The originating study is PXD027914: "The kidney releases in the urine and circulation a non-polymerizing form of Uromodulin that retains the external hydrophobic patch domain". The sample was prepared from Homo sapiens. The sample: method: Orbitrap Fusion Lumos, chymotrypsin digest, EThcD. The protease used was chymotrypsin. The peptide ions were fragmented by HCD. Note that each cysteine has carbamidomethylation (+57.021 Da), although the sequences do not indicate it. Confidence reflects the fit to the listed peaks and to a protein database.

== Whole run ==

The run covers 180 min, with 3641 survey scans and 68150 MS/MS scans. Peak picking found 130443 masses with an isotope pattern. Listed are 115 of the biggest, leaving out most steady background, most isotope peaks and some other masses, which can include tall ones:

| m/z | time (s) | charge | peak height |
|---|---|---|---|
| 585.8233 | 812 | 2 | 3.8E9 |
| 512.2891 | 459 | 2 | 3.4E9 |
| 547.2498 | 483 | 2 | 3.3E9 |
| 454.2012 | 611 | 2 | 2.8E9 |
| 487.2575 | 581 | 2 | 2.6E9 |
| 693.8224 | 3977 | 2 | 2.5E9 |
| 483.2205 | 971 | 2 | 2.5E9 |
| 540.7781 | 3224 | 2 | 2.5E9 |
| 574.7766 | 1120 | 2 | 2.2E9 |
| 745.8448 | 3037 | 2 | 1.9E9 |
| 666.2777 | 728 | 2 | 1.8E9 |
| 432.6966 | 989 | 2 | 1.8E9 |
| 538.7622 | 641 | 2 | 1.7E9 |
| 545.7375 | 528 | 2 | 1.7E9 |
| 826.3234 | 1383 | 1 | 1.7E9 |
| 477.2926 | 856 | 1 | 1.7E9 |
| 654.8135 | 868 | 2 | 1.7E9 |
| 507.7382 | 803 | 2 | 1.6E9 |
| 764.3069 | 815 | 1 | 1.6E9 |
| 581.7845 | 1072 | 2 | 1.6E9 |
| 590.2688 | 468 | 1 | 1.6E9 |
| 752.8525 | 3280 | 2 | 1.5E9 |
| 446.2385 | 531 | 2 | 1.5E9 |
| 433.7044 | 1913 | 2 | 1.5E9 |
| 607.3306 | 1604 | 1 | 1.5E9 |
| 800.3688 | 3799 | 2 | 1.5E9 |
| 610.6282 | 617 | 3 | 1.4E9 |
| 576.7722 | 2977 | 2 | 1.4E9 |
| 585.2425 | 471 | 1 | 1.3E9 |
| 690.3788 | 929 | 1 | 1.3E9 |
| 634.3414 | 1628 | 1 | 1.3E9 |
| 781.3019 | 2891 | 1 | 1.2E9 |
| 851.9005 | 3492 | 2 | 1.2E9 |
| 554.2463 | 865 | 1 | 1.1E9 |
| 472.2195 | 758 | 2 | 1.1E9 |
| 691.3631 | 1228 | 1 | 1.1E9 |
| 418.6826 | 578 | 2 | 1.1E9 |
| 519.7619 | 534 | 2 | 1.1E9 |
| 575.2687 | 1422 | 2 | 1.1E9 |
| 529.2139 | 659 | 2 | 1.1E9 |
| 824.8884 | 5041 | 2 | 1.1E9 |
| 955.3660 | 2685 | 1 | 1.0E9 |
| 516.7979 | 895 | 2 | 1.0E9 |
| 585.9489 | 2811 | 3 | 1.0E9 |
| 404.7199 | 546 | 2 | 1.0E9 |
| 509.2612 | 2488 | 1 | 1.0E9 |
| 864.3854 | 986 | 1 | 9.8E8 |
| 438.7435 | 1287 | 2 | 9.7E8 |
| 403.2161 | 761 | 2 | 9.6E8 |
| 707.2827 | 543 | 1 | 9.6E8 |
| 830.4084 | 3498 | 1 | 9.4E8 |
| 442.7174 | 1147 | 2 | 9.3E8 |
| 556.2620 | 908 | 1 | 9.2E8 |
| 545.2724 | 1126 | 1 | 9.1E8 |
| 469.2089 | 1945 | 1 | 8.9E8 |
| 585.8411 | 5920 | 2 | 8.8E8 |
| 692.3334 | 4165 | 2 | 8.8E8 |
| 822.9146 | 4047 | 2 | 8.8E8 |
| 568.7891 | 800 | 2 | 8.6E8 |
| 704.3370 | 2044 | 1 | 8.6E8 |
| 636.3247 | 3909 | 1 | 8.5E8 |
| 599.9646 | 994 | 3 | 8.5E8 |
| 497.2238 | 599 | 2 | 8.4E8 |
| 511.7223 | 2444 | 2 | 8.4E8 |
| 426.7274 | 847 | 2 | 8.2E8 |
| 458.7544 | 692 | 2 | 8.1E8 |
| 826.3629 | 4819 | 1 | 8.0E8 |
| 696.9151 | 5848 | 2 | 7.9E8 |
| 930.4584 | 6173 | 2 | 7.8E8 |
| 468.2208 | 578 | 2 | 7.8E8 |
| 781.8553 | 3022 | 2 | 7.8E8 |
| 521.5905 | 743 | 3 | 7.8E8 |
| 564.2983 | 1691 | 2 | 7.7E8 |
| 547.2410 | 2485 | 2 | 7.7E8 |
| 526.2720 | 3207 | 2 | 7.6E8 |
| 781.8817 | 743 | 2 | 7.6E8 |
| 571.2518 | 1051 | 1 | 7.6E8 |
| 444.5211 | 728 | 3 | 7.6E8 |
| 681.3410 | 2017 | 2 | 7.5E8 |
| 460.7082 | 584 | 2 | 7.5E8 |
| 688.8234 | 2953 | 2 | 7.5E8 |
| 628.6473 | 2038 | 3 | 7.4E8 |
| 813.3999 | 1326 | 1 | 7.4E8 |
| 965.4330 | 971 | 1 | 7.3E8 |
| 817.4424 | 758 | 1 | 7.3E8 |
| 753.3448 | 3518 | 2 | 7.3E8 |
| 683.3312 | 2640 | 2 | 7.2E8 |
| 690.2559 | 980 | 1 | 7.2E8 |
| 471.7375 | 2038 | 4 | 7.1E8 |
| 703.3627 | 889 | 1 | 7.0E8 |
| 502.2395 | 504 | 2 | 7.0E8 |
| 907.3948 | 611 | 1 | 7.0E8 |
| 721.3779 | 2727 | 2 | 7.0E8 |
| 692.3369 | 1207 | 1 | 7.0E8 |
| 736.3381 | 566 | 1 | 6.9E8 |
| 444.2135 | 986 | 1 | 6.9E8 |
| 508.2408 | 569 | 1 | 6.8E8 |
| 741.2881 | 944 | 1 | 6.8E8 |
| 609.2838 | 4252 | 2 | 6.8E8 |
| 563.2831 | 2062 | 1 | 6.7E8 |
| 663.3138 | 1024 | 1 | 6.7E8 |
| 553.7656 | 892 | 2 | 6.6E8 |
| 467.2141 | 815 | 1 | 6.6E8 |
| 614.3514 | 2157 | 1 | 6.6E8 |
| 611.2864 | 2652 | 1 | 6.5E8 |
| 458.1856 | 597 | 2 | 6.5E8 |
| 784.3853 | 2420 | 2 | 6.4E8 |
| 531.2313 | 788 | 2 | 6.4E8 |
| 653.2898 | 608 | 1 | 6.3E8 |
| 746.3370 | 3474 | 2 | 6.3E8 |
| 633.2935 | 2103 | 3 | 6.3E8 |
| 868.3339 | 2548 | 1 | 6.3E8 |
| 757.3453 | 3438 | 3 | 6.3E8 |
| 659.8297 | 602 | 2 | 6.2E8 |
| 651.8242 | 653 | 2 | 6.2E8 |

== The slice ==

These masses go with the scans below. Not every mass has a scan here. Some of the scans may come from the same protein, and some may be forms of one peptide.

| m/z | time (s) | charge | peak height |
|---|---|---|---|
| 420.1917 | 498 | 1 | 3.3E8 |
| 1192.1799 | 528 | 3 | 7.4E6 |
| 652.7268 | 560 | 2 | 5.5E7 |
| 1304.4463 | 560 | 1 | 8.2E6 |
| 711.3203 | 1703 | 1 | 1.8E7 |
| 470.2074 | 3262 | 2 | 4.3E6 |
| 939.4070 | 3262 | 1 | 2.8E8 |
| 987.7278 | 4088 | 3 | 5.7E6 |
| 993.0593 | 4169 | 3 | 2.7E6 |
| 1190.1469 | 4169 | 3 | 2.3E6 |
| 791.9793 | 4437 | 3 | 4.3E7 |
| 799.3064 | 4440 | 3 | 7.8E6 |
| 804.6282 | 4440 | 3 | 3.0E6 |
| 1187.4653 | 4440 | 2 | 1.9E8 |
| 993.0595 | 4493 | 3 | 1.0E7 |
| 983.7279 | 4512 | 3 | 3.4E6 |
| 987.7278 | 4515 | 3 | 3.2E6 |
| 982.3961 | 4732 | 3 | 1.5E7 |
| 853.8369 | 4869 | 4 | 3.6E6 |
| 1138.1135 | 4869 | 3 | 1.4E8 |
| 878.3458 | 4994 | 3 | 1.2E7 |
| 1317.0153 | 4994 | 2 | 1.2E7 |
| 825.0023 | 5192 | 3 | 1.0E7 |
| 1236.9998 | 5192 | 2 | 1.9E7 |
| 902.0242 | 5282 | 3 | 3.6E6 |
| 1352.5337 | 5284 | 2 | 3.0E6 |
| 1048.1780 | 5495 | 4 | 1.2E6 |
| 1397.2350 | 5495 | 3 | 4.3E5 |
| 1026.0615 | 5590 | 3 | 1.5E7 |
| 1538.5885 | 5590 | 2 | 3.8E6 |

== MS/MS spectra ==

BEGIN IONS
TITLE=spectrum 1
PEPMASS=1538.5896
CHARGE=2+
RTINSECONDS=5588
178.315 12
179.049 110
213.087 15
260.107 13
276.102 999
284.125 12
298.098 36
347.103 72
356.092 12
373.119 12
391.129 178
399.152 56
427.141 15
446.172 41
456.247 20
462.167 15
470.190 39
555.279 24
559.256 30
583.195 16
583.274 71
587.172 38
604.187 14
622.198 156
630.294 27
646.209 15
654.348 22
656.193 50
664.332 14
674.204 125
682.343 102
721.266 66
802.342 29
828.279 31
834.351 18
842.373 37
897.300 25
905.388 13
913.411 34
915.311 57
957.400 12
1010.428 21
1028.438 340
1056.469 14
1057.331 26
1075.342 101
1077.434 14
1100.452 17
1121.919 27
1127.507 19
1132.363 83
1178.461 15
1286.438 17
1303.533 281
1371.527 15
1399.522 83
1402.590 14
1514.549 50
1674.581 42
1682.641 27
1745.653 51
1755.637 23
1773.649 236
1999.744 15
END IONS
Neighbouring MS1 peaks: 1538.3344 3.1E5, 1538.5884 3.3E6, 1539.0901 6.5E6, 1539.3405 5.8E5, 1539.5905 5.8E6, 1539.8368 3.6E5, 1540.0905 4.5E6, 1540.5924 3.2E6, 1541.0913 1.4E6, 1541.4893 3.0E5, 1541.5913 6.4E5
Labelled peaks:
276.102  y2
1303.533  y12
1773.649  b16
391.129  y3
622.198  y5
674.204  b5
179.049  y1
1075.342  b9
1399.522  b13
1132.363  b10
347.103  int(CAD)
583.274  int(PEGDAL)
721.266  y6
915.311  b8
399.152  int(PEGD)
1745.653  a16
1514.549  b14
656.193  b5-H2O
1674.581  b15
446.172  int(GLDC)
470.190  int(PEGDA)
587.172  b4
298.098  b2
828.279  b7
1121.919  b21^2
1057.331  b9-H2O
897.300  b8-H2O
1755.637  b16-H2O
834.351  y7
1286.438  b12
1371.527  a13
213.087  int(DP)
1178.461  b22^2
427.141  b3
1999.744  b18
646.209  a5
462.167  y4
604.187  y5-H2O
1077.434  y10
1402.590  y13
260.107  int(CV)
905.388  y8
373.119  y3-H2O
284.125  int(PEG)
Leading candidate: HCECSPGSCGPGLDCVPEGDALVCADPC 99%
Source protein: Uromodulin (UMOD, P07911)

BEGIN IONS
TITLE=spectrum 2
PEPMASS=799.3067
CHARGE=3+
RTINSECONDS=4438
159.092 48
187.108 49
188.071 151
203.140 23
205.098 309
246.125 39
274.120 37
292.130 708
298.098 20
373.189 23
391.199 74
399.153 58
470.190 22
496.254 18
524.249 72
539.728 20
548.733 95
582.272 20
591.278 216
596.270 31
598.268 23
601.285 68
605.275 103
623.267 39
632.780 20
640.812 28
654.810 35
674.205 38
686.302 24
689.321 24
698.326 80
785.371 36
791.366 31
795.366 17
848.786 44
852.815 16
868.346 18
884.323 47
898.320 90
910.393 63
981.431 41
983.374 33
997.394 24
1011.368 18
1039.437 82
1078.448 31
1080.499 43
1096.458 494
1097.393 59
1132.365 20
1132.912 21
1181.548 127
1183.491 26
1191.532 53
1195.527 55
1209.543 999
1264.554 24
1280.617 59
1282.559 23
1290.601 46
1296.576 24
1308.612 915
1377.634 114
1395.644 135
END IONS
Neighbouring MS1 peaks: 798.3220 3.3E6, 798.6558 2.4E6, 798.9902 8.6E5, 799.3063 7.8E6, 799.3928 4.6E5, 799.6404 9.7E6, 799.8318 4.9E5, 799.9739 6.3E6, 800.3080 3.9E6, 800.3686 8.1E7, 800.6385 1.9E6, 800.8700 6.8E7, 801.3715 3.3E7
Labelled peaks:
898.320  b16^2
601.285  y6
1097.393  b20^2
848.786  b15^2
674.205  b5
1264.554  y12
997.394  y9
203.140  y2
1132.912  b21^2
298.098  b2
1132.365  b10
1011.368  b18^2
Leading candidate: HCECSPGSCGPGLDCVPEGDAL with a sodium ion in place of a proton (+21.982 Da) (unlocalised) 40%
Source protein: Uromodulin (UMOD, P07911), if the peptide is right

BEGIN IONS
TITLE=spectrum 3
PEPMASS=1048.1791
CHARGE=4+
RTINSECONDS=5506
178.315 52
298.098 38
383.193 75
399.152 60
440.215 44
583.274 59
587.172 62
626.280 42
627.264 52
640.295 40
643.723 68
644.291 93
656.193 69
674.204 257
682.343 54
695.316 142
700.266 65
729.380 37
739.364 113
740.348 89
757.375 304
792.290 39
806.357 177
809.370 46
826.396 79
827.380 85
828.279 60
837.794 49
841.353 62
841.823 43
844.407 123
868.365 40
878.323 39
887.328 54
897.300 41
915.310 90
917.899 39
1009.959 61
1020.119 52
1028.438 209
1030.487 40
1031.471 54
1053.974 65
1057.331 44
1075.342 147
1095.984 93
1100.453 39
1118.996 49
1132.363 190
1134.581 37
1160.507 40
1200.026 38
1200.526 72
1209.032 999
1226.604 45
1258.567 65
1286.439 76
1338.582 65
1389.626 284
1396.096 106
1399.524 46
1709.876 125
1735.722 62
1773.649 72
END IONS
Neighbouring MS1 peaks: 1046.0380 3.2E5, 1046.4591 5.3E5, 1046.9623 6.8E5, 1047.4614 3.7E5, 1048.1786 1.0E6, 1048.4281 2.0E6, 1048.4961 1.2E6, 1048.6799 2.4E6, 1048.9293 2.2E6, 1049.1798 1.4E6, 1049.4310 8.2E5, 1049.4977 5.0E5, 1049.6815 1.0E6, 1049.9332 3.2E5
Against scan 1, this peptide measures about 1113.52 Da heavier. The peaks in common include that scan's b5, b7, b8, b9, b10, b12, b13 and b16. Moved by the same mass: that scan's y2 to 1389.626 (y11 here), y5 to 1735.722 (y14 here).
Labelled peaks:
1209.032  y21^2
1389.626  y11
674.204  b5
1132.363  b10
806.357  y21^3
1075.342  b9
695.316  y11^2
1396.096  y24^2
1095.984  y19^2
915.310  b8
1286.439  b12
383.193  int(PGLD)
1200.526  y21-NH3^2
1773.649  b16
656.193  b5-H2O
643.723  b12^2
1258.567  y22^2
1338.582  y23^2
700.266  b13^2
587.172  b4
1735.722  y14
1009.959  y17^2
828.279  b7
399.152  int(PEGD)
583.274  int(PEGDAL)
887.328  b16^2
1020.119  y27^3
837.794  b15^2
1399.524  b13
1057.331  b9-H2O
897.300  b8-H2O
1160.507  y20^2
868.365  y14^2
878.323  b16-H2O^2
917.899  y15^2
298.098  b2
1200.026  y21-H2O^2
Leading candidate: HCECSPGSCGPGLDCVPEGDALVCADPCQAHRTLDEY 99%
Source protein: Uromodulin (UMOD, P07911)

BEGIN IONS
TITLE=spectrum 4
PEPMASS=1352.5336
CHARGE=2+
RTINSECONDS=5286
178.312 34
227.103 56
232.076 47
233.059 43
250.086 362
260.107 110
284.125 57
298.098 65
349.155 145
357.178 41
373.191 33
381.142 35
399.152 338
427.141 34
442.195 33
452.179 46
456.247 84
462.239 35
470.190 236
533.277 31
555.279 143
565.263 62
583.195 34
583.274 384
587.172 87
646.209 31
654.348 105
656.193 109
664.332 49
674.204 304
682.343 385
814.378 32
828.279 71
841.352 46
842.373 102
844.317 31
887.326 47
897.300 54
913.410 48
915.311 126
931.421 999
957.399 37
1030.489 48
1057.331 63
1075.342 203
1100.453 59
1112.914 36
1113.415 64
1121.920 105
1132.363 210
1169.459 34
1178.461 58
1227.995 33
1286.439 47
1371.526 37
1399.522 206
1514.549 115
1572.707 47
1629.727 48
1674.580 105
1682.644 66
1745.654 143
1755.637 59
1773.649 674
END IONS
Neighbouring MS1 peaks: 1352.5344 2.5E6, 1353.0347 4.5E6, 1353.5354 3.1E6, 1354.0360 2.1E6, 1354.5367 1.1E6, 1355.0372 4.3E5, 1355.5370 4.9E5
Relative to scan 1, this peptide measures about 372.11 Da lighter. Recurring here: scan 1's b10, b12, b13, b14, b15, b16, b21^2 and b22^2. Shifted by that mass: scan 1's y5 to 250.086 (y2 here), y6 to 349.155 (y3 here), y7 to 462.239 (y4 here), y8 to 533.277 (y5 here), y12 to 931.421 (y9 here).
Labelled peaks:
931.421  y9
1773.649  b16
583.274  int(PEGDAL)
250.086  y2
399.152  int(PEGD)
674.204  b5
470.190  int(PEGDA)
1132.363  b10
1399.522  b13
1075.342  b9
349.155  y3
1745.654  a16
915.311  b8
1514.549  b14
260.107  int(CV)
656.193  b5-H2O
1674.580  b15
1121.920  b21^2
587.172  b4
828.279  b7
298.098  b2
1113.415  b21-H2O^2 13C
1057.331  b9-H2O
1755.637  b16-H2O
1178.461  b22^2
284.125  int(PEG)
227.103  int(PE)
897.300  b8-H2O
913.410  y9-H2O
1629.727  y16
1030.489  y10
887.326  b16^2
1286.439  b12
1572.707  y15
232.076  y2-H2O
357.178  int(GDAL)
1371.526  a13
1112.914  b21-H2O^2
462.239  y4
427.141  b3
1169.459  b22-H2O^2
1227.995  b23^2
373.191  int(LVC)
646.209  a5
533.277  y5
Leading candidate: HCECSPGSCGPGLDCVPEGDALVCA 99%
Source protein: Uromodulin (UMOD, P07911)

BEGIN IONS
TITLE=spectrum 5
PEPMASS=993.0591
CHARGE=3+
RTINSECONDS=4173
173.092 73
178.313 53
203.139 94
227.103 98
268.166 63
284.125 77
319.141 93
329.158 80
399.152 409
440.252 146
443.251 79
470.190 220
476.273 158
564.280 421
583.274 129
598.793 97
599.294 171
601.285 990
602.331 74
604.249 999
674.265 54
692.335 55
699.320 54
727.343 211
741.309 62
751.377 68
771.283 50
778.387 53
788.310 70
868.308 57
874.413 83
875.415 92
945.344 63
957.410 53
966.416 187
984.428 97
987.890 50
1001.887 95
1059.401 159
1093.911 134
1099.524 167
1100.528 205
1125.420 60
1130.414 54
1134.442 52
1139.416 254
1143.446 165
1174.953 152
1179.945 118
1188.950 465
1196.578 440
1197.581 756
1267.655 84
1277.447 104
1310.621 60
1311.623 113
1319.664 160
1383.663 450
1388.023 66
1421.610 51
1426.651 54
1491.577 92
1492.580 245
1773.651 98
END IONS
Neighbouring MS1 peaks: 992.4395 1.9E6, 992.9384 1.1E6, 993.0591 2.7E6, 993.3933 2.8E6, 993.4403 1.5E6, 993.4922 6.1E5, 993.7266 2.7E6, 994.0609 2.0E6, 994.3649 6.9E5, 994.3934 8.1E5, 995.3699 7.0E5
Labelled peaks:
604.249  b5
601.285  y6
1188.950  b21^2
399.152  int(PEGD)
1139.416  b20^2
470.190  int(PEGDA)
1059.401  b19^2
583.274  y6-H2O
1179.945  b21-H2O^2
1277.447  b10
1001.887  b18^2
203.139  y2
329.158  b3
284.125  int(PEG)
1388.023  b25^2
945.344  b17^2
268.166  int(PGL)
741.309  b6
868.308  b15^2
1130.414  b20-H2O^2
957.410  y9-H2O
Leading candidate: RGDGW(+31.99)HCECSPGSCGPGLDCVPEGDAL 40%
Source protein: Uromodulin (UMOD, P07911), if the peptide is right

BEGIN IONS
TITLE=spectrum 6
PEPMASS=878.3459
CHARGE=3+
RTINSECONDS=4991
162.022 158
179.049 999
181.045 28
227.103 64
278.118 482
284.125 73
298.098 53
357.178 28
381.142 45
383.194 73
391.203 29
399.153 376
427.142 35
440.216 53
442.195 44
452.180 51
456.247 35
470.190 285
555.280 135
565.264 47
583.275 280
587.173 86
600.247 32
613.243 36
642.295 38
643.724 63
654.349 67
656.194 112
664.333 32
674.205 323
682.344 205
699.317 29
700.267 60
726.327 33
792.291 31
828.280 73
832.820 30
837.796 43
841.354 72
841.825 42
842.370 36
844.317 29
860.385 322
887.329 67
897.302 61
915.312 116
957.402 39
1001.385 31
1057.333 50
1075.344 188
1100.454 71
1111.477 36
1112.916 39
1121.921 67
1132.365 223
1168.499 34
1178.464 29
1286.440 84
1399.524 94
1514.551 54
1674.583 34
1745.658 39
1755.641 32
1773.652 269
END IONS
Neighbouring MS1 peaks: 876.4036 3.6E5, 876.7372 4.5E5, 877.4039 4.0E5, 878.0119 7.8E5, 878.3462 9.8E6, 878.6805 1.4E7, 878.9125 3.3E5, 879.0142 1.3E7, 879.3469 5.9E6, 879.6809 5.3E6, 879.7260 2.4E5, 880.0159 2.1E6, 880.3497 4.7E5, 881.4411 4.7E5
Relative to scan 4, the neutral mass is about 71.04 Da lighter. Recurring here: that scan's b12, b13, b14, b15, b16, b16^2, b21^2 and b22^2. Shifted by that mass: that scan's y2 to 179.049 (y1 here), y3 to 278.118 (y2 here), y4 to 391.203 (y3 here), y9 to 860.385 (y8 here).
Labelled peaks:
179.049  y1
278.118  y2
399.153  int(PEGD)
674.205  b5
860.385  y8
470.190  int(PEGDA)
583.275  int(PEGDAL)
1773.652  b16
1132.365  b10
1075.344  b9
915.312  b8
656.194  b5-H2O
1399.524  b13
587.173  b4
1286.440  b12
284.125  int(PEG)
828.280  b7
383.194  int(PGLD)
1121.921  b21^2
887.329  b16^2
227.103  int(PE)
643.724  b12^2
897.302  b8-H2O
700.267  b13^2
1514.551  b14
298.098  b2
1057.333  b9-H2O
837.796  b15^2
1745.658  a16
1112.916  b21-H2O^2
642.295  int(PGLDCV)
842.370  y8-H2O
427.142  b3
1674.583  b15
1755.641  b16-H2O
391.203  y3
1178.464  b22^2
357.178  int(GDAL)
Leading candidate: HCECSPGSCGPGLDCVPEGDALVC 99%
Source protein: Uromodulin (UMOD, P07911)

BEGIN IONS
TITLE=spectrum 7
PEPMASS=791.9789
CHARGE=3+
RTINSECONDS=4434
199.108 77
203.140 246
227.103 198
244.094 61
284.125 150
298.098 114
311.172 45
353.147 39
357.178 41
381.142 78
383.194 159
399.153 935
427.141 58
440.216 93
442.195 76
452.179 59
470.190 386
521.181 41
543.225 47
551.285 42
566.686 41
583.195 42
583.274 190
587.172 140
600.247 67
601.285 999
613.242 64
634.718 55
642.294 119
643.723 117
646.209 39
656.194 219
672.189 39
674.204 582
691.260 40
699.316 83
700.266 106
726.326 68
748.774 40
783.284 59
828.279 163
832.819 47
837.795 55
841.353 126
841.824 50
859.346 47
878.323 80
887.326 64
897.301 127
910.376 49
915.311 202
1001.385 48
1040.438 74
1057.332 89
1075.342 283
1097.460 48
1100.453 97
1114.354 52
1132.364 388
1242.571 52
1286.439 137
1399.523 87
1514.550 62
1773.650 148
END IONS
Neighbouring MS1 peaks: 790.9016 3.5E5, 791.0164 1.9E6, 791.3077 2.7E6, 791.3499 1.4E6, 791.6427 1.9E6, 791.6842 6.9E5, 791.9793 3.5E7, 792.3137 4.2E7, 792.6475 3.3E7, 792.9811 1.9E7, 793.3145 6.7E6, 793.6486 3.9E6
Against scan 6, the neutral mass is about 259.10 Da lighter. The peaks in common include that scan's b12, b12^2, b13, b13^2, b14, b15^2, b16 and b16^2. Moved by the same mass: that scan's y8 to 601.285 (y6 here).
Labelled peaks:
601.285  y6
399.153  int(PEGD)
674.204  b5
1132.364  b10
470.190  int(PEGDA)
1075.342  b9
203.140  y2
656.194  b5-H2O
915.311  b8
227.103  int(PE)
583.274  y6-H2O
828.279  b7
383.194  int(PGLD)
284.125  int(PEG)
1773.650  b16
587.172  b4
1286.439  b12
897.301  b8-H2O
642.294  int(PGLDCV)
643.723  b12^2
298.098  b2
700.266  b13^2
1057.332  b9-H2O
1399.523  b13
878.323  b16-H2O^2
199.108  int(PE-CO)
887.326  b16^2
1514.550  b14
244.094  int(GDA)
427.141  b3
837.795  b15^2
634.718  b12-H2O^2
1114.354  b10-H2O
1242.571  y12
543.225  int(PGLDC)
566.686  b10^2
357.178  y4-H2O
748.774  b14-H2O^2
691.260  b13-H2O^2
646.209  a5
Leading candidate: HCECSPGSCGPGLDCVPEGDAL 99%
Source protein: Uromodulin (UMOD, P07911)

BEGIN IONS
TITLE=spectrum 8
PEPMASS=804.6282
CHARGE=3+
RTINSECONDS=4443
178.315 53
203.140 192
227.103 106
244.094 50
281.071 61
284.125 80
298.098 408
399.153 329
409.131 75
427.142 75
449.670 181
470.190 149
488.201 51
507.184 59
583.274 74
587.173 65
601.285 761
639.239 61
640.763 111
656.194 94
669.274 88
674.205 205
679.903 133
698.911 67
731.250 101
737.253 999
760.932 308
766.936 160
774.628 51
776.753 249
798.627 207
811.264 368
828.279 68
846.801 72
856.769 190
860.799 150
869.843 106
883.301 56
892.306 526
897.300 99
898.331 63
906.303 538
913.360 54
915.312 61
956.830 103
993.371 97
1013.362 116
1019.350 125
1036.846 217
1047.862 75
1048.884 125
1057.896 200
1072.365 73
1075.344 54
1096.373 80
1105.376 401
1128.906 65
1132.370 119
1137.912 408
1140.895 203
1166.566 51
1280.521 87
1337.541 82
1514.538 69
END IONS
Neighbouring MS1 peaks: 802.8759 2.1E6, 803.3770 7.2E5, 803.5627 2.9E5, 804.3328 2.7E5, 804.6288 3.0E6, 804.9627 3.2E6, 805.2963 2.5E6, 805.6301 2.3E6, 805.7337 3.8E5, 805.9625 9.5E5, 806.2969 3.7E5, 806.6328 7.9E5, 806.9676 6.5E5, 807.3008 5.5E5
Relative to scan 7, this peptide measures about 37.95 Da heavier. Shared peaks include scan 7's b4, b5, b7, b8, b9, b10, y2 and y6. Shifted by that mass, divided by the ion's charge: that scan's b15^2 to 856.769, b16^2 to 906.303, y12 to 1280.521.
Labelled peaks:
601.285  y6
906.303  b16^2
298.098  b2
1105.376  b20^2
399.153  int(PEGD)
776.753  b14^2
798.627  parent-H2O^3
674.205  b5
1140.895  b21^2
203.140  y2
856.769  b15^2
470.190  int(PEGDA)
1019.350  b18^2
1132.370  b10
1013.362  y9
227.103  int(PE)
897.300  b8-H2O
656.194  b5-H2O
1280.521  y12
1337.541  y13
1096.373  b20-H2O^2
284.125  int(PEG)
1047.862  b19^2
409.131  b3-H2O
427.142  b3
583.274  y6-H2O
828.279  b7
587.173  b4
915.312  b8
1075.344  b9
244.094  int(GDA)
Leading candidate: HCECSPGSCGPGLDCVPEGDAL with a calcium ion in place of two protons (+37.947 Da) (unlocalised) 90%
Source protein: Uromodulin (UMOD, P07911)

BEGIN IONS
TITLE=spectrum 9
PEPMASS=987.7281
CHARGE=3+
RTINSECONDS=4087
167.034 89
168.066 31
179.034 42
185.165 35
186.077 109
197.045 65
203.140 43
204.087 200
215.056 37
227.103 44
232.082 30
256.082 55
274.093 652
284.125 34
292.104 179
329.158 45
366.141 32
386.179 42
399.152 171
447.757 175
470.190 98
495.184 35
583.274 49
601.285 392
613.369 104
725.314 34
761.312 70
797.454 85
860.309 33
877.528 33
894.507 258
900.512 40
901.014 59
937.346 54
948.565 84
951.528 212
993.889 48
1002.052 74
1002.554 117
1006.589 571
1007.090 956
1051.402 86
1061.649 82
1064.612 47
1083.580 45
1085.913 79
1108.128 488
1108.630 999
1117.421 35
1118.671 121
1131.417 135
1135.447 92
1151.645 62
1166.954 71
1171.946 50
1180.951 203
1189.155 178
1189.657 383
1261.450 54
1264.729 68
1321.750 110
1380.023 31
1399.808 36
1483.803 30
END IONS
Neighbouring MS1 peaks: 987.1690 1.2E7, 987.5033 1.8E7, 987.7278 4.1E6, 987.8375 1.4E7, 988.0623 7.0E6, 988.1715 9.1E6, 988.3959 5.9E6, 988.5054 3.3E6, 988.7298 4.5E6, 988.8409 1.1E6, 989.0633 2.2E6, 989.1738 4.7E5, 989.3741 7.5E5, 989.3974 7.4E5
Labelled peaks:
601.285  y6
1180.951  b21^2
1131.417  b20^2
1051.402  b19^2
937.346  b17^2
1261.450  b10
1171.946  b21-H2O^2
583.274  y6-H2O
993.889  b18^2
329.158  b3
203.140  y2
386.179  b4
725.314  b6
860.309  b15^2
1380.023  b25^2
Leading candidate: RGDGWH(+15.99)CECSPGSCGPGLDCVPEGDAL 20%; RGDGW(+15.99)HCECSPGSCGPGLDCVPEGDAL 20%
These differ only in where the modification sits.
Source protein: Uromodulin (UMOD, P07911), if the peptide is right

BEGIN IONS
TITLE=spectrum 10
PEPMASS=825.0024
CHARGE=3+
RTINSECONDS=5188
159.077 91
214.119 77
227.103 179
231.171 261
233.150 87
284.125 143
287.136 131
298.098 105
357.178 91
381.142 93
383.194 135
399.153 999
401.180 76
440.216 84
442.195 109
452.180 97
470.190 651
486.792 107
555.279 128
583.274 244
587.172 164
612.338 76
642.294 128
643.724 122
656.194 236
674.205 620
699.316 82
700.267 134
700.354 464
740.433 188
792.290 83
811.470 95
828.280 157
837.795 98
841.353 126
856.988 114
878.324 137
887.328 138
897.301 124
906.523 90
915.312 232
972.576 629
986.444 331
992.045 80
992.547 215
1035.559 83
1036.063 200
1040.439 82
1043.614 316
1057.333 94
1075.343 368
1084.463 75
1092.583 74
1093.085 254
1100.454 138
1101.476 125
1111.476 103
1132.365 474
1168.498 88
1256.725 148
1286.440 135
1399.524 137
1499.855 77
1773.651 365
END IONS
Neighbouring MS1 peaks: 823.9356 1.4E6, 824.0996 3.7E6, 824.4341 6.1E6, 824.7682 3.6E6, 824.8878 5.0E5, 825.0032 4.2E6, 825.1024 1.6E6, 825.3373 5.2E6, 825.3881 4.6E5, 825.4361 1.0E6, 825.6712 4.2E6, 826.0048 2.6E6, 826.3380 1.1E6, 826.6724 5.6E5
Against scan 7, the neutral mass is about 99.07 Da heavier. Recurring here: scan 7's b10, b12, b12^2, b13, b13^2, b15^2, b16 and b16^2. Shifted by that mass: that scan's y6 to 700.354 (y7 here).
Labelled peaks:
399.153  int(PEGD)
470.190  int(PEGDA)
674.205  b5
1132.365  b10
700.354  y7
1075.343  b9
1773.651  b16
231.171  y2
583.274  int(PEGDAL)
656.194  b5-H2O
915.312  b8
587.172  b4
828.280  b7
284.125  int(PEG)
887.328  b16^2
878.324  b16-H2O^2
1399.524  b13
383.194  int(PGLD)
1286.440  b12
700.267  b13^2
642.294  int(PGLDCV)
897.301  b8-H2O
643.724  b12^2
298.098  b2
837.795  b15^2
1057.333  b9-H2O
357.178  int(GDAL)
Leading candidate: HCECSPGSCGPGLDCVPEGDALV 99%
Source protein: Uromodulin (UMOD, P07911)

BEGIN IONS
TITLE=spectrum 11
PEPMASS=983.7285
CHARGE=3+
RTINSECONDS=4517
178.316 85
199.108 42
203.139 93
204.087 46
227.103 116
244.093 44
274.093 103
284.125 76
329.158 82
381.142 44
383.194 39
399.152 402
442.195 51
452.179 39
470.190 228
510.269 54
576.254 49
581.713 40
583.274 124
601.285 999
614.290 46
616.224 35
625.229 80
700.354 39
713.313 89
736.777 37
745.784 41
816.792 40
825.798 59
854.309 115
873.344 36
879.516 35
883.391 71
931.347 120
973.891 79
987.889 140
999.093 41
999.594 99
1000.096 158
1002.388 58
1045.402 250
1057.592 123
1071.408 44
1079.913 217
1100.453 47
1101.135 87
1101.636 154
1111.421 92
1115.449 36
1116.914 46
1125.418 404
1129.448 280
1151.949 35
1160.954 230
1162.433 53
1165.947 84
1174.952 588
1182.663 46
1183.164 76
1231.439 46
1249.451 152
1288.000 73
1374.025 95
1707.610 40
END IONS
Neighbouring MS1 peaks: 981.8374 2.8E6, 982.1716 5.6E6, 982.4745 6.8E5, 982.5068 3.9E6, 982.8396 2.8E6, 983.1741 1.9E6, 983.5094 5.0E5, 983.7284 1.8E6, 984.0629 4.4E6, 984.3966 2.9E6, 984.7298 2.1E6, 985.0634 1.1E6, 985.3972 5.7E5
Against scan 7, the neutral mass is about 575.25 Da heavier. The peaks in common include that scan's y2 and y6. Shifted by that mass, divided by the ion's charge: scan 7's b2 to 873.344 (b7 here), b3 to 1002.388 (b8 here), b5 to 1249.451 (b10 here), b10 to 1707.610 (b15 here), b10^2 to 854.309 (b15^2 here).
Labelled peaks:
601.285  y6
1174.952  b21^2
1125.418  b20^2
399.152  int(PEGD)
1045.402  b19^2
470.190  int(PEGDA)
1249.451  b10
987.889  b18^2
583.274  y6-H2O
931.347  b17^2
227.103  int(PE)
854.309  b15^2
1374.025  b25^2
203.139  y2
713.313  b6
1165.947  b21-H2O^2
329.158  b3
625.229  b10^2
284.125  int(PEG)
1288.000  b23^2
825.798  b14^2
1002.388  b8
576.254  b5
1116.914  b20-NH3^2
1231.439  b10-H2O
244.093  int(GDA)
199.108  int(PE-CO)
745.784  b13^2
581.713  b9^2
816.792  b14-H2O^2
1707.610  b15
700.354  y7
383.194  int(PGLD)
736.777  b13-H2O^2
873.344  b7
616.224  b10-H2O^2
Leading candidate: RGDGW(+3.99)HCECSPGSCGPGLDCVPEGDAL 85%
Source protein: Uromodulin (UMOD, P07911)

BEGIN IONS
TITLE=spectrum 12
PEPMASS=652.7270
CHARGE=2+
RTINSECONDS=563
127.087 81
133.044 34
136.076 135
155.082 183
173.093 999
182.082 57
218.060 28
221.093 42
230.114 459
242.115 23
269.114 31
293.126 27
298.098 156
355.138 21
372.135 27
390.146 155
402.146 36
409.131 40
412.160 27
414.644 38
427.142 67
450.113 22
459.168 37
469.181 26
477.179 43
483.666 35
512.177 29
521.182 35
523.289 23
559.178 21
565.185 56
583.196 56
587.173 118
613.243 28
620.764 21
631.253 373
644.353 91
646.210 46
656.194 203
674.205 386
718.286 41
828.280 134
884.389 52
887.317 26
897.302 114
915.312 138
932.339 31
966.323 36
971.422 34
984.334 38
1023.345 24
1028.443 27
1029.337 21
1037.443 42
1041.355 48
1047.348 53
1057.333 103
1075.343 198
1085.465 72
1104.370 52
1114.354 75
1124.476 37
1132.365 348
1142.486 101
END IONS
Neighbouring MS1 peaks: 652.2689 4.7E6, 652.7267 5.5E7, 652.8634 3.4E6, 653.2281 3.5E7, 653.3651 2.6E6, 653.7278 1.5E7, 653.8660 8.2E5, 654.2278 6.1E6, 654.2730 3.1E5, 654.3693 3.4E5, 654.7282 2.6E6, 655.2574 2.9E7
Relative to scan 7, the neutral mass is about 1069.48 Da lighter. Recurring here: scan 7's b2, b3, b4, b5, b7, b8, b9 and b10. Shifted by that mass: scan 7's y12 to 173.093 (y2 here).
Labelled peaks:
173.093  y2
230.114  y3
674.205  b5
631.253  y7
1132.365  b10
656.194  b5-H2O
1075.343  b9
155.082  y2-H2O
298.098  b2
390.146  y4
915.312  b8
828.280  b7
587.173  b4
897.302  b8-H2O
1057.333  b9-H2O
1114.354  b10-H2O
427.142  b3
1047.348  a9
1104.370  a10
646.210  a5
477.179  y5
718.286  y8
409.131  b3-H2O
414.644  b7^2
459.168  y5-H2O
402.146  int(CSPG)
133.044  imm. C(cam)
613.243  y7-H2O
218.060  int(CG)
372.135  y4-H2O
887.317  a8
242.115  int(SPG)
450.113  int(CEC)
559.178  a4
Leading candidate: HCECSPGSCGPG 99%
Source protein: Uromodulin (UMOD, P07911)

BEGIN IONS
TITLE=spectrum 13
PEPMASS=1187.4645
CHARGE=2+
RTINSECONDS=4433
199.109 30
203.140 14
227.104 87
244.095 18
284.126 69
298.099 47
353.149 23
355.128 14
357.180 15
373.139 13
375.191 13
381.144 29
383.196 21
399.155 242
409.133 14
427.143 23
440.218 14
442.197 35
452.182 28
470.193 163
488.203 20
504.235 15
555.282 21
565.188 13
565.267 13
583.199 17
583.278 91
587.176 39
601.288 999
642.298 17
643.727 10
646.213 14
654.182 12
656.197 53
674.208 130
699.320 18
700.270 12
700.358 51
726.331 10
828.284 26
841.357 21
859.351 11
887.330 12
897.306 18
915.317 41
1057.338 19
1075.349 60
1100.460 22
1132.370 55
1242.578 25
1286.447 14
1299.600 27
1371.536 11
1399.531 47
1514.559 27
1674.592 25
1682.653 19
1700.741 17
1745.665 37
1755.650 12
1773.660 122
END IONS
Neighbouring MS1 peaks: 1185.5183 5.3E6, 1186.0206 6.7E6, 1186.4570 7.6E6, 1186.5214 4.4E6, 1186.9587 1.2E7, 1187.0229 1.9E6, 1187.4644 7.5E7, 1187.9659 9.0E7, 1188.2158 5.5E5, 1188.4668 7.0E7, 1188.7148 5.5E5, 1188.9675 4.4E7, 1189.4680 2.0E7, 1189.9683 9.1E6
The same neutral mass as scan 7, at another charge and at about the same time. The peaks in common include scan 7's b13, b13^2, b14, b16, b16^2, y2, y6 and y12.
Labelled peaks:
601.288  y6
399.155  int(PEGD)
470.193  int(PEGDA)
674.208  b5
1773.660  b16
583.278  y6-H2O
227.104  int(PE)
284.126  int(PEG)
1075.349  b9
1132.370  b10
656.197  b5-H2O
700.358  y7
1399.531  b13
298.099  b2
915.317  b8
587.176  b4
1745.665  a16
199.109  int(PE-CO)
1514.559  b14
1299.600  y13
828.284  b7
1674.592  b15
1242.578  y12
427.143  b3
383.196  int(PGLD)
1057.338  b9-H2O
897.306  b8-H2O
244.095  int(GDA)
642.298  int(PGLDCV)
1700.741  y17
357.180  y4-H2O
504.235  y5
646.213  a5
409.133  b3-H2O
203.140  y2
1286.447  b12
373.139  int(EGDA)
375.191  y4
887.330  b16^2
700.270  b13^2
1755.650  b16-H2O
1371.536  a13
643.727  b12^2
Leading candidate: HCECSPGSCGPGLDCVPEGDAL 99%
Source protein: Uromodulin (UMOD, P07911)

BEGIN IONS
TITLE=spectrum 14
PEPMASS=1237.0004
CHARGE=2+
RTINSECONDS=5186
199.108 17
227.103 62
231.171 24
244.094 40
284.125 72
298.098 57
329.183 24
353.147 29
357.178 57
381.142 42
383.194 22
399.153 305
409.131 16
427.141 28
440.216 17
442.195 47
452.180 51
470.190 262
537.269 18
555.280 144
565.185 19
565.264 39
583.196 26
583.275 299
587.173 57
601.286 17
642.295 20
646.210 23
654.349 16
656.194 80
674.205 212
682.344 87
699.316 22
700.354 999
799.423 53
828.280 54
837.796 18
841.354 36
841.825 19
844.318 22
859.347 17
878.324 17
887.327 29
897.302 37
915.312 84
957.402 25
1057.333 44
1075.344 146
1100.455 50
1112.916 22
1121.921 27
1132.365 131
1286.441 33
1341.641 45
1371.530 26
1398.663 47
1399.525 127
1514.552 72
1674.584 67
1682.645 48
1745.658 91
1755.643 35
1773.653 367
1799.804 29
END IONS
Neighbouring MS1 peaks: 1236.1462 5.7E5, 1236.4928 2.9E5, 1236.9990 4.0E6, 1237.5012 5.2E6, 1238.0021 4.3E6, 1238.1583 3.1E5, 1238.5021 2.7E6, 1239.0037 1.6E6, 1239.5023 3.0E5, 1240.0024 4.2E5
Same neutral mass as scan 10, at another charge and at about the same time. The peaks in common include scan 10's b10, b12, b13, b15^2, b16, b16^2, y2 and y7.
Labelled peaks:
700.354  y7
1773.653  b16
399.153  int(PEGD)
583.275  int(PEGDAL)
470.190  int(PEGDA)
674.205  b5
1075.344  b9
1132.365  b10
1399.525  b13
1745.658  a16
682.344  y7-H2O
915.312  b8
656.194  b5-H2O
1514.552  b14
284.125  int(PEG)
1674.584  b15
227.103  int(PE)
298.098  b2
357.178  int(GDAL)
587.173  b4
828.280  b7
799.423  y8
1398.663  y14
1341.641  y13
1057.333  b9-H2O
244.094  int(GDA)
897.302  b8-H2O
1755.643  b16-H2O
1286.441  b12
887.327  b16^2
1799.804  y18
427.141  b3
1121.921  b21^2
1371.530  a13
231.171  y2
646.210  a5
383.194  int(PGLD)
1112.916  b21-H2O^2
642.295  int(PGLDCV)
837.796  b15^2
878.324  b16-H2O^2
199.108  int(PE-CO)
409.131  b3-H2O
Leading candidate: HCECSPGSCGPGLDCVPEGDALV 99%
Source protein: Uromodulin (UMOD, P07911)

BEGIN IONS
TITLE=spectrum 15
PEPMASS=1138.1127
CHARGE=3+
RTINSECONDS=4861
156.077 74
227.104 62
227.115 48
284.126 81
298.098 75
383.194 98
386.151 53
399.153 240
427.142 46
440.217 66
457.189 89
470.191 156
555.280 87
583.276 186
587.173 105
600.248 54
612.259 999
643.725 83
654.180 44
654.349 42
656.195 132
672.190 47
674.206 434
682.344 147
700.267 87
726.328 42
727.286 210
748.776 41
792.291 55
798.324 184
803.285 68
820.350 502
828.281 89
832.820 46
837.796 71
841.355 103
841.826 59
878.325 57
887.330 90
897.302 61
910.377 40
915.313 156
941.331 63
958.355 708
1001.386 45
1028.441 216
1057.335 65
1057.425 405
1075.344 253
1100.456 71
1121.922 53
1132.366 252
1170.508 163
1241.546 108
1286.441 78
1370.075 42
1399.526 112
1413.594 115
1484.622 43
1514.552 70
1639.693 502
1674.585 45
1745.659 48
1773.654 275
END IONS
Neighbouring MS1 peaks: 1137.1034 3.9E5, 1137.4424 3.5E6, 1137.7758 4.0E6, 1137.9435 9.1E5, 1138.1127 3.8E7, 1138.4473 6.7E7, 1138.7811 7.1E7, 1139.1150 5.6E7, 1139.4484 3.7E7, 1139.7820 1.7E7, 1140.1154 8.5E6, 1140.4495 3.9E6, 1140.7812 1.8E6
Against scan 1, the neutral mass is about 336.15 Da heavier. The peaks in common include scan 1's b9, b10, b12, b13, b14, b15, b16 and b21^2. Shifted by that mass: that scan's y2 to 612.259 (y5 here), y3 to 727.286 (y6 here), y4 to 798.324 (y7 here), y5 to 958.355 (y8 here), y6 to 1057.425 (y9 here).
Labelled peaks:
612.259  y5
958.355  y8
820.350  y15^2
1639.693  y15
674.206  b5
1057.425  y9
1773.654  b16
1075.344  b9
1132.366  b10
399.153  int(PEGD)
727.286  y6
583.276  int(PEGDAL)
798.324  y7
1170.508  y10
915.313  b8
470.191  int(PEGDA)
656.195  b5-H2O
1413.594  y13
1399.526  b13
1241.546  y11
587.173  b4
383.194  int(PGLD)
887.330  b16^2
828.281  b7
457.189  int(PCQA)
700.267  b13^2
643.725  b12^2
284.126  int(PEG)
1286.441  b12
298.098  b2
156.077  y1
837.796  b15^2
1514.552  b14
1057.335  b9-H2O
941.331  y8-NH3
227.104  int(PE)
897.302  b8-H2O
878.325  b16-H2O^2
1121.922  b21^2
386.151  int(PCQ)
1745.659  a16
227.115  y2
427.142  b3
1674.585  b15
1370.075  y26^2
748.776  b14-H2O^2
Leading candidate: HCECSPGSCGPGLDCVPEGDALVCADPCQAH 99%
Source protein: Uromodulin (UMOD, P07911)

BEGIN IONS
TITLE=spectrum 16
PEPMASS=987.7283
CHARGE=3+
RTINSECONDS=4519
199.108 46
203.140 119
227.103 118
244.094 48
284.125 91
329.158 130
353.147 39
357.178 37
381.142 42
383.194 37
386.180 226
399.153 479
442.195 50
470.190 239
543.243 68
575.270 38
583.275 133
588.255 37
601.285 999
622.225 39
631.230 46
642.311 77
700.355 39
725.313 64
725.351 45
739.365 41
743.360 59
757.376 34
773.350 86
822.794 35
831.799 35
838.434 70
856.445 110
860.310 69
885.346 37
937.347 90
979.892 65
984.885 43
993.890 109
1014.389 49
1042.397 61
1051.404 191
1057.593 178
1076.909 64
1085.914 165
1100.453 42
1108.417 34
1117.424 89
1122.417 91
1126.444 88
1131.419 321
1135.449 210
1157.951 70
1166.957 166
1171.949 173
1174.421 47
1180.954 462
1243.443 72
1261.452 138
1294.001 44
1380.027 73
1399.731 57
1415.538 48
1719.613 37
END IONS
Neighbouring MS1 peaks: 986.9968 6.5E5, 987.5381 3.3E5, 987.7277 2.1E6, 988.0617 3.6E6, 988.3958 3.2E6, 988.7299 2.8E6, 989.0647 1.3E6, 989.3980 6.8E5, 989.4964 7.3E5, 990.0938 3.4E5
Compared with scan 11, the neutral mass is about 12.00 Da heavier. The peaks in common include that scan's b3, y2, y6 and y7. Moved by the same mass: scan 11's b5 to 588.255, b6 to 725.313, b7 to 885.346, b8 to 1014.389, b10 to 1261.452.
Labelled peaks:
601.285  y6
399.153  int(PEGD)
1180.954  b21^2
1131.419  b20^2
470.190  int(PEGDA)
386.180  b4
1051.404  b19^2
1171.949  b21-H2O^2
1261.452  b10
583.275  y6-H2O
329.158  b3
203.140  y2
227.103  int(PE)
993.890  b18^2
284.125  int(PEG)
1122.417  b20-H2O^2
937.347  b17^2
1380.027  b25^2
1243.443  b10-H2O
860.310  b15^2
725.313  b6
1042.397  b19-H2O^2
1014.389  b8
244.094  int(GDA)
1415.538  b12
1174.421  b9
199.108  int(PE-CO)
631.230  b10^2
1294.001  b23^2
984.885  b18-H2O^2
700.355  y7
622.225  b10-H2O^2
885.346  b7
588.255  b5
1719.613  b15
357.178  y4-H2O
383.194  int(PGLD)
822.794  b14-H2O^2
831.799  b14^2
Leading candidate: RGDGW(+15.99)HCECSPGSCGPGLDCVPEGDAL 85%; RGDGWH(+15.99)CECSPGSCGPGLDCVPEGDAL 5%
These differ only in where the modification sits.
Source protein: Uromodulin (UMOD, P07911)

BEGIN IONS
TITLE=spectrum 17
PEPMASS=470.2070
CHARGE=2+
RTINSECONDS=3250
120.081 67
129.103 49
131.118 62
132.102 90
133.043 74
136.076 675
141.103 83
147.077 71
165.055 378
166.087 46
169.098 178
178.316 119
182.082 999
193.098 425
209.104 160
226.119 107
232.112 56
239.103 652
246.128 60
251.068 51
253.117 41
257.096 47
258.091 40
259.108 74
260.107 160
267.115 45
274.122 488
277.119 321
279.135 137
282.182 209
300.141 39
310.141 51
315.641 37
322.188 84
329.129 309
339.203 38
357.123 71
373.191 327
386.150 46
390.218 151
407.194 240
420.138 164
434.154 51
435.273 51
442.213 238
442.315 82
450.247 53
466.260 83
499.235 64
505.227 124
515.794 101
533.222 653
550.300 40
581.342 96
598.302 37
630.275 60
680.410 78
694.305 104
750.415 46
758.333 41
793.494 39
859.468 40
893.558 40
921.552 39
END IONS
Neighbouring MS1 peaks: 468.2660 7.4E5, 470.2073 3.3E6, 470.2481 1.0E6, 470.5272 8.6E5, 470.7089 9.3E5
Labelled peaks:
182.082  y1
136.076  imm. Y
533.222  b4
239.103  y2
274.122  b2
373.191  b3
329.129  int(CPA)
407.194  y4
169.098  int(PA)
420.138  int(CVC)
260.107  int(CV)
505.227  a4
226.119  int(PAG)
141.103  int(PA-CO)
133.043  imm. C(cam)
246.128  a2
630.275  b5
232.112  int(CV-CO)
310.141  y3
386.150  int(CPAG)
758.333  b7
258.091  int(CP)
Leading candidate: LCVCPAGY 99%
Source protein: Uromodulin (UMOD, P07911) (or a close relative)

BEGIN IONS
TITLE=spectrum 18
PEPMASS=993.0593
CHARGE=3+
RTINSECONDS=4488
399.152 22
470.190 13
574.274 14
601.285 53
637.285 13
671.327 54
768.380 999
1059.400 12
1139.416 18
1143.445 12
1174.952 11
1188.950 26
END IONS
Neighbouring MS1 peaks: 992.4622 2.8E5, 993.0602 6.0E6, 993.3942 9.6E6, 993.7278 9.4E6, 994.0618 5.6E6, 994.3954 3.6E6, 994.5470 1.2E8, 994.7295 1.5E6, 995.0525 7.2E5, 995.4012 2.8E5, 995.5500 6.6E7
Labelled peaks:
601.285  y6
1188.950  b21^2
1139.416  b20^2
1059.400  b19^2
Leading candidate: RGDGW(+31.99)HCECSPGSCGPGLDCVPEGDAL 30%
Source protein: Uromodulin (UMOD, P07911), if the peptide is right

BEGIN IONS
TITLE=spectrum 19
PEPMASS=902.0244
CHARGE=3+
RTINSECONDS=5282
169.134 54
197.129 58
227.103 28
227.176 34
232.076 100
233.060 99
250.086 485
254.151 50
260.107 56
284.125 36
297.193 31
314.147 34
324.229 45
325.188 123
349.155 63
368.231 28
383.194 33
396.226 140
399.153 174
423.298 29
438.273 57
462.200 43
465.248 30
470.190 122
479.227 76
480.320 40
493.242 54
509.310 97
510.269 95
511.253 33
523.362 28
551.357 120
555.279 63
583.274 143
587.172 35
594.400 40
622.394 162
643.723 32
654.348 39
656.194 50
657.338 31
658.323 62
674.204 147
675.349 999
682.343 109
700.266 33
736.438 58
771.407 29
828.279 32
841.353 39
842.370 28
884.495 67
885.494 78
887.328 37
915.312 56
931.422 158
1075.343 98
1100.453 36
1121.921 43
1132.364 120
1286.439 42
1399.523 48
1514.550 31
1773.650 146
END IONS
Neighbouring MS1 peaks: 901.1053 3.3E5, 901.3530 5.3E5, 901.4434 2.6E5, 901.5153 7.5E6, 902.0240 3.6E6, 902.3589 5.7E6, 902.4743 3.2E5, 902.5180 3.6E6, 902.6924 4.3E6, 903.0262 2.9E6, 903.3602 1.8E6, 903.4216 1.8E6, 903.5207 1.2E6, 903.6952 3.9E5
The same neutral mass as scan 4, in a different charge state and at about the same time. The peaks in common include scan 4's b13, b14, b16, b16^2, b21^2, y2, y3 and y9.
Labelled peaks:
250.086  y2
399.153  int(PEGD)
931.422  y9
674.204  b5
1773.650  b16
583.274  int(PEGDAL)
325.188  int(GPGL)
470.190  int(PEGDA)
1132.364  b10
232.076  y2-H2O
1075.343  b9
349.155  y3
915.312  b8
656.194  b5-H2O
1399.523  b13
1121.921  b21^2
1286.439  b12
887.328  b16^2
284.125  int(PEG)
587.172  b4
700.266  b13^2
383.194  int(PGLD)
828.279  b7
643.723  b12^2
1514.550  b14
Leading candidate: HCECSPGSCGPGLDCVPEGDALVCA 99%
Source protein: Uromodulin (UMOD, P07911)

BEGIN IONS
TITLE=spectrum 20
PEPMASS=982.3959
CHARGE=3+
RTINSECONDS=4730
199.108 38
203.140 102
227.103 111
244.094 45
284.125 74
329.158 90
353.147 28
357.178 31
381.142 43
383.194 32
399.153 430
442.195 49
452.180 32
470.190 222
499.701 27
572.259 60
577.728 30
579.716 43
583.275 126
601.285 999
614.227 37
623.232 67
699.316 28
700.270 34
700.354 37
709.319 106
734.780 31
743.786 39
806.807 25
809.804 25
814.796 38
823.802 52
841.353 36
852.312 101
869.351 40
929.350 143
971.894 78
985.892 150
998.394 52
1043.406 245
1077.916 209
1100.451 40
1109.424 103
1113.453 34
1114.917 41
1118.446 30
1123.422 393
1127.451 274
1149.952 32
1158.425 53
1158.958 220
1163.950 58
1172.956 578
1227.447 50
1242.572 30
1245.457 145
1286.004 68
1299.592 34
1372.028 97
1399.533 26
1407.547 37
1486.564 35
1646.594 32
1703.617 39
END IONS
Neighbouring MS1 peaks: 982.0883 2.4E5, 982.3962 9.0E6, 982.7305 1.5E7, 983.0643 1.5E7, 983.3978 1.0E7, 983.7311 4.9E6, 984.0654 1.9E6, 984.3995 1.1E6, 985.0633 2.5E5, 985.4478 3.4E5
Compared with scan 11, this peptide measures about 4.00 Da lighter. The peaks in common include scan 11's b3, y2, y6 and y7. Shifted by that mass, divided by the ion's charge: that scan's b5 to 572.259, b6 to 709.319, b7 to 869.351, b8 to 998.394, b9^2 to 579.716.
Labelled peaks:
601.285  y6
1172.956  b21^2
399.153  int(PEGD)
1123.422  b20^2
1043.406  b19^2
470.190  int(PEGDA)
985.892  b18^2
1245.457  b10
929.350  b17^2
583.275  y6-H2O
227.103  int(PE)
709.319  b6
203.140  y2
852.312  b15^2
1372.028  b25^2
329.158  b3
284.125  int(PEG)
1286.004  b23^2
623.232  b10^2
572.259  b5
1163.950  b21-H2O^2
1158.425  b9
998.394  b8
823.802  b14^2
1227.447  b10-H2O
244.094  int(GDA)
579.716  b9^2
1114.917  b20-NH3^2
869.351  b7
743.786  b13^2
1703.617  b15
814.796  b14-H2O^2
199.108  int(PE-CO)
1407.547  b26^2
700.354  y7
614.227  b10-H2O^2
841.353  a7
1486.564  b13
700.270  b12^2
1299.592  y13
383.194  int(PGLD)
1646.594  b14
734.780  b13-H2O^2
357.178  y4-H2O
1242.572  y12
499.701  b8^2
1399.533  b12
Leading candidate: RGDGWHCECSPGSCGPGLDCVPEGDAL 99%
Source protein: Uromodulin (UMOD, P07911)

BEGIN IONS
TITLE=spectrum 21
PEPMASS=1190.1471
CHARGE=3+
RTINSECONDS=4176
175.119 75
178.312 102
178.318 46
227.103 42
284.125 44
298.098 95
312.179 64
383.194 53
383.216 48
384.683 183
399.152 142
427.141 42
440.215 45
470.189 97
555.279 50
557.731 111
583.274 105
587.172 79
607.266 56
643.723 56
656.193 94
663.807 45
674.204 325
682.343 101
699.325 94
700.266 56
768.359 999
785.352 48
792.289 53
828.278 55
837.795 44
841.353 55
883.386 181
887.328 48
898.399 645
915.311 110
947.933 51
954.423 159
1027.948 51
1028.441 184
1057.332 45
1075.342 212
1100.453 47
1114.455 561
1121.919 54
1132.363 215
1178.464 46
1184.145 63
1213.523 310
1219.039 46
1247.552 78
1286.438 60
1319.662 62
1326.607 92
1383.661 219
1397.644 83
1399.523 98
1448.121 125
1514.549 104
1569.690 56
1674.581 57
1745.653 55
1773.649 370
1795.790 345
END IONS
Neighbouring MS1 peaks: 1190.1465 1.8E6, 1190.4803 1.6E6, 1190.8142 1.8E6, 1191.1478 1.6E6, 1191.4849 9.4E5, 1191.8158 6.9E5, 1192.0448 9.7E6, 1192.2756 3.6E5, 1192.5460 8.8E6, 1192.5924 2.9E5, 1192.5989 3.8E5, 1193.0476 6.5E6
Compared with scan 15, the neutral mass is about 156.10 Da heavier. The peaks in common include scan 15's b13, b13^2, b14, b15, b15^2, b16, b16^2 and b21^2. Shifted by that mass: scan 15's y1 to 312.179 (y2 here), y2 to 383.216 (y3 here), y5 to 768.359 (y6 here), y6 to 883.386 (y7 here), y7 to 954.423 (y8 here).
Labelled peaks:
768.359  y6
898.399  y16^2
1114.455  y9
1773.649  b16
1795.790  y16
674.204  b5
1213.523  y10
1132.363  b10
1075.342  b9
384.683  y6^2
883.386  y7
954.423  y8
399.152  int(PEGD)
1448.121  y27^2
557.731  y9^2
915.311  b8
583.274  int(PEGDAL)
1514.549  b14
1399.523  b13
470.189  int(PEGDA)
298.098  b2
656.193  b5-H2O
699.325  y12^2
1326.607  y11
1397.644  y12
587.172  b4
1247.552  y23^2
175.119  y1
312.179  y2
1184.145  parent-H2O^3
1286.438  b12
1674.581  b15
1569.690  y14
700.266  b13^2
607.266  y10^2
643.723  b12^2
841.353  y15-NH3^2
1745.653  a16
828.278  b7
1121.919  b21^2
383.194  int(PGLD)
947.933  y17^2
1027.948  y18^2
887.328  b16^2
785.352  y14^2
383.216  y3
1219.039  y22^2
1178.464  b22^2
663.807  y11^2
1057.332  b9-H2O
284.125  int(PEG)
837.795  b15^2
227.103  int(PE)
427.141  b3
Leading candidate: HCECSPGSCGPGLDCVPEGDALVCADPCQAHR 99%
Source protein: Uromodulin (UMOD, P07911)

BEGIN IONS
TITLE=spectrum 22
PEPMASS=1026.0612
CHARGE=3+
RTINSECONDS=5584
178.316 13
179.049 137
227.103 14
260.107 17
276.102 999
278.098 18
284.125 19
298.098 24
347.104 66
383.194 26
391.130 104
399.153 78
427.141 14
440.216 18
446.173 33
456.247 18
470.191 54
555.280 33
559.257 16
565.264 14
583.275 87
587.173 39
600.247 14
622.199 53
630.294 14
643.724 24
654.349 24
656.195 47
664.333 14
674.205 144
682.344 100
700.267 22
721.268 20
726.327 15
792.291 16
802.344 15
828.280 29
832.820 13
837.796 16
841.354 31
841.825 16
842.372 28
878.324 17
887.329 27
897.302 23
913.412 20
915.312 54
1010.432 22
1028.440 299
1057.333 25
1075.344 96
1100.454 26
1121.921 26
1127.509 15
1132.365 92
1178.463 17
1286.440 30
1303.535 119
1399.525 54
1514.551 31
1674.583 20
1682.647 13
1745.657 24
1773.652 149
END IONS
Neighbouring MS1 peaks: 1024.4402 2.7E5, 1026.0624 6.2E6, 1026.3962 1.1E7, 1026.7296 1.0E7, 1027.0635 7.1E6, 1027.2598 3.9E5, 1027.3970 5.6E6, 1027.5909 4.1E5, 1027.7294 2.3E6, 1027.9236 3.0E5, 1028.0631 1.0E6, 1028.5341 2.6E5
The same neutral mass as scan 1, in a different charge state and at about the same time. Recurring here: that scan's b21^2, b22^2, y1, y2, y3, y5, y6 and y12.
Labelled peaks:
276.102  y2
1773.652  b16
674.205  b5
179.049  y1
1303.535  y12
391.130  y3
1075.344  b9
1132.365  b10
583.275  int(PEGDAL)
399.153  int(PEGD)
347.104  int(CAD)
470.191  int(PEGDA)
915.312  b8
1399.525  b13
622.199  y5
656.195  b5-H2O
587.173  b4
446.173  int(GLDC)
1514.551  b14
1286.440  b12
828.280  b7
887.329  b16^2
383.194  int(PGLD)
1121.921  b21^2
1057.333  b9-H2O
643.724  b12^2
298.098  b2
1745.657  a16
897.302  b8-H2O
700.267  b13^2
1674.583  b15
721.268  y6
284.125  int(PEG)
260.107  int(CV)
878.324  b16-H2O^2
1178.463  b22^2
837.796  b15^2
427.141  b3
227.103  int(PE)
Leading candidate: HCECSPGSCGPGLDCVPEGDALVCADPC 99%
Source protein: Uromodulin (UMOD, P07911)

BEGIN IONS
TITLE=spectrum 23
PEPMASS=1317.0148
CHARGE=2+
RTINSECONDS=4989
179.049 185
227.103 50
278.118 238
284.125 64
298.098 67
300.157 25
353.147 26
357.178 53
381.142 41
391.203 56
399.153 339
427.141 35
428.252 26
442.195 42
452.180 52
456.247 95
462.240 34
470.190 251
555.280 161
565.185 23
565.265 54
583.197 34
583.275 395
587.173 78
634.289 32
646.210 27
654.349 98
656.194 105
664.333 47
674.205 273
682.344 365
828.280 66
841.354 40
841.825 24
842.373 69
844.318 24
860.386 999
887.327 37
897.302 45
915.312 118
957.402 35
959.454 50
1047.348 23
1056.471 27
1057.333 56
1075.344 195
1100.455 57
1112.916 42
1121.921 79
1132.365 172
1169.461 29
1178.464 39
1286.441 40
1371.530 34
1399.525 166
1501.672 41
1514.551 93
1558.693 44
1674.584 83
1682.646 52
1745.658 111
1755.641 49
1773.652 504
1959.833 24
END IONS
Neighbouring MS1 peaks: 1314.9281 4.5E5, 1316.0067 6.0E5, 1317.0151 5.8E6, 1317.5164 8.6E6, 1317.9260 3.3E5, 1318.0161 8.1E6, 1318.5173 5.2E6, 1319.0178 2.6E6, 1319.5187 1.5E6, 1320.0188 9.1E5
The same neutral mass as scan 6, in a different charge state and at about the same time. Shared peaks include that scan's b16, b16^2, b21^2, b22^2, y1, y2, y3 and y8.
Labelled peaks:
860.386  y8
1773.652  b16
583.275  int(PEGDAL)
399.153  int(PEGD)
674.205  b5
470.190  int(PEGDA)
278.118  y2
1075.344  b9
179.049  y1
1132.365  b10
1399.525  b13
915.312  b8
1745.658  a16
656.194  b5-H2O
1514.551  b14
1674.584  b15
1121.921  b21^2
587.173  b4
842.373  y8-H2O
298.098  b2
828.280  b7
284.125  int(PEG)
391.203  y3
1057.333  b9-H2O
357.178  int(GDAL)
227.103  int(PE)
959.454  y9
1755.641  b16-H2O
897.302  b8-H2O
1558.693  y15
1112.916  b21-H2O^2
1501.672  y14
1286.441  b12
1178.464  b22^2
887.327  b16^2
427.141  b3
1371.530  a13
462.240  y4
634.289  y6
1169.461  b22-H2O^2
646.210  a5
300.157  int(DAL)
1959.833  y19
1047.348  a9
Leading candidate: HCECSPGSCGPGLDCVPEGDALVC 99%
Source protein: Uromodulin (UMOD, P07911)

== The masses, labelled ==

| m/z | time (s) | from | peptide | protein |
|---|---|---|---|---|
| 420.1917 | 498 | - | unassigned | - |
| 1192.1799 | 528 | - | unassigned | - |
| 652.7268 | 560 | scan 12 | HCECSPGSCGPG | UMOD |
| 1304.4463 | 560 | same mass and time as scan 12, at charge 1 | HCECSPGSCGPG | UMOD |
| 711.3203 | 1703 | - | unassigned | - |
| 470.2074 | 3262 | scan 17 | LCVCPAGY | UMOD (or a close relative) |
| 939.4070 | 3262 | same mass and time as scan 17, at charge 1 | LCVCPAGY | UMOD (or a close relative) |
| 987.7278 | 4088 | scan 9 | RGDGWH(+15.99)CECSPGSCGPGLDCVPEGDAL (only a guess) | UMOD, if the peptide is right |
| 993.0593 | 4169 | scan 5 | RGDGW(+31.99)HCECSPGSCGPGLDCVPEGDAL (only a guess) | UMOD, if the peptide is right |
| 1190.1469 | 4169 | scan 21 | HCECSPGSCGPGLDCVPEGDALVCADPCQAHR | UMOD |
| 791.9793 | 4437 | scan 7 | HCECSPGSCGPGLDCVPEGDAL | UMOD |
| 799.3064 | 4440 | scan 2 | HCECSPGSCGPGLDCVPEGDAL with a sodium ion in place of a proton (+21.982 Da); the site is not settled (only a guess) | UMOD, if the peptide is right |
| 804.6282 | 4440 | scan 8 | HCECSPGSCGPGLDCVPEGDAL with a calcium ion in place of two protons (+37.947 Da); the site is not settled | UMOD |
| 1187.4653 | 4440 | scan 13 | HCECSPGSCGPGLDCVPEGDAL | UMOD |
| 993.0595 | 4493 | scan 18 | RGDGW(+31.99)HCECSPGSCGPGLDCVPEGDAL (only a guess) | UMOD, if the peptide is right |
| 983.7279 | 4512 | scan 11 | RGDGW(+3.99)HCECSPGSCGPGLDCVPEGDAL | UMOD |
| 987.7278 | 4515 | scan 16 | RGDGW(+15.99)HCECSPGSCGPGLDCVPEGDAL (site uncertain) | UMOD |
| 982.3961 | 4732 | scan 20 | RGDGWHCECSPGSCGPGLDCVPEGDAL | UMOD |
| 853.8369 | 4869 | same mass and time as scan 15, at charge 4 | HCECSPGSCGPGLDCVPEGDALVCADPCQAH | UMOD |
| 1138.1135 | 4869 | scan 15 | HCECSPGSCGPGLDCVPEGDALVCADPCQAH | UMOD |
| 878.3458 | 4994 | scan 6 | HCECSPGSCGPGLDCVPEGDALVC | UMOD |
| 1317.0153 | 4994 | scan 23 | HCECSPGSCGPGLDCVPEGDALVC | UMOD |
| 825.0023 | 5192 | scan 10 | HCECSPGSCGPGLDCVPEGDALV | UMOD |
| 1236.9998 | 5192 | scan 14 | HCECSPGSCGPGLDCVPEGDALV | UMOD |
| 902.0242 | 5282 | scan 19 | HCECSPGSCGPGLDCVPEGDALVCA | UMOD |
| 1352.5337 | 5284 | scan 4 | HCECSPGSCGPGLDCVPEGDALVCA | UMOD |
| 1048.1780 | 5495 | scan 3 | HCECSPGSCGPGLDCVPEGDALVCADPCQAHRTLDEY | UMOD |
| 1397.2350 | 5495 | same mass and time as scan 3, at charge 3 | HCECSPGSCGPGLDCVPEGDALVCADPCQAHRTLDEY | UMOD |
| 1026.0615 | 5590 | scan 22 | HCECSPGSCGPGLDCVPEGDALVCADPC | UMOD |
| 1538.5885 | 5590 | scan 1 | HCECSPGSCGPGLDCVPEGDALVCADPC | UMOD |

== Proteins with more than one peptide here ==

- Scans 1, 3, 4, 6, 7, 8, 10, 11, 12, 13, 14, 15, 16, 17, 19, 20, 21, 22 and 23: 11 peptides of Uromodulin (UMOD, P07911). These scans cover residues 134-183 of its 640 residues. 1 of the peptides could also come from a close relative. Scans 2, 5, 9 and 18 may belong here too.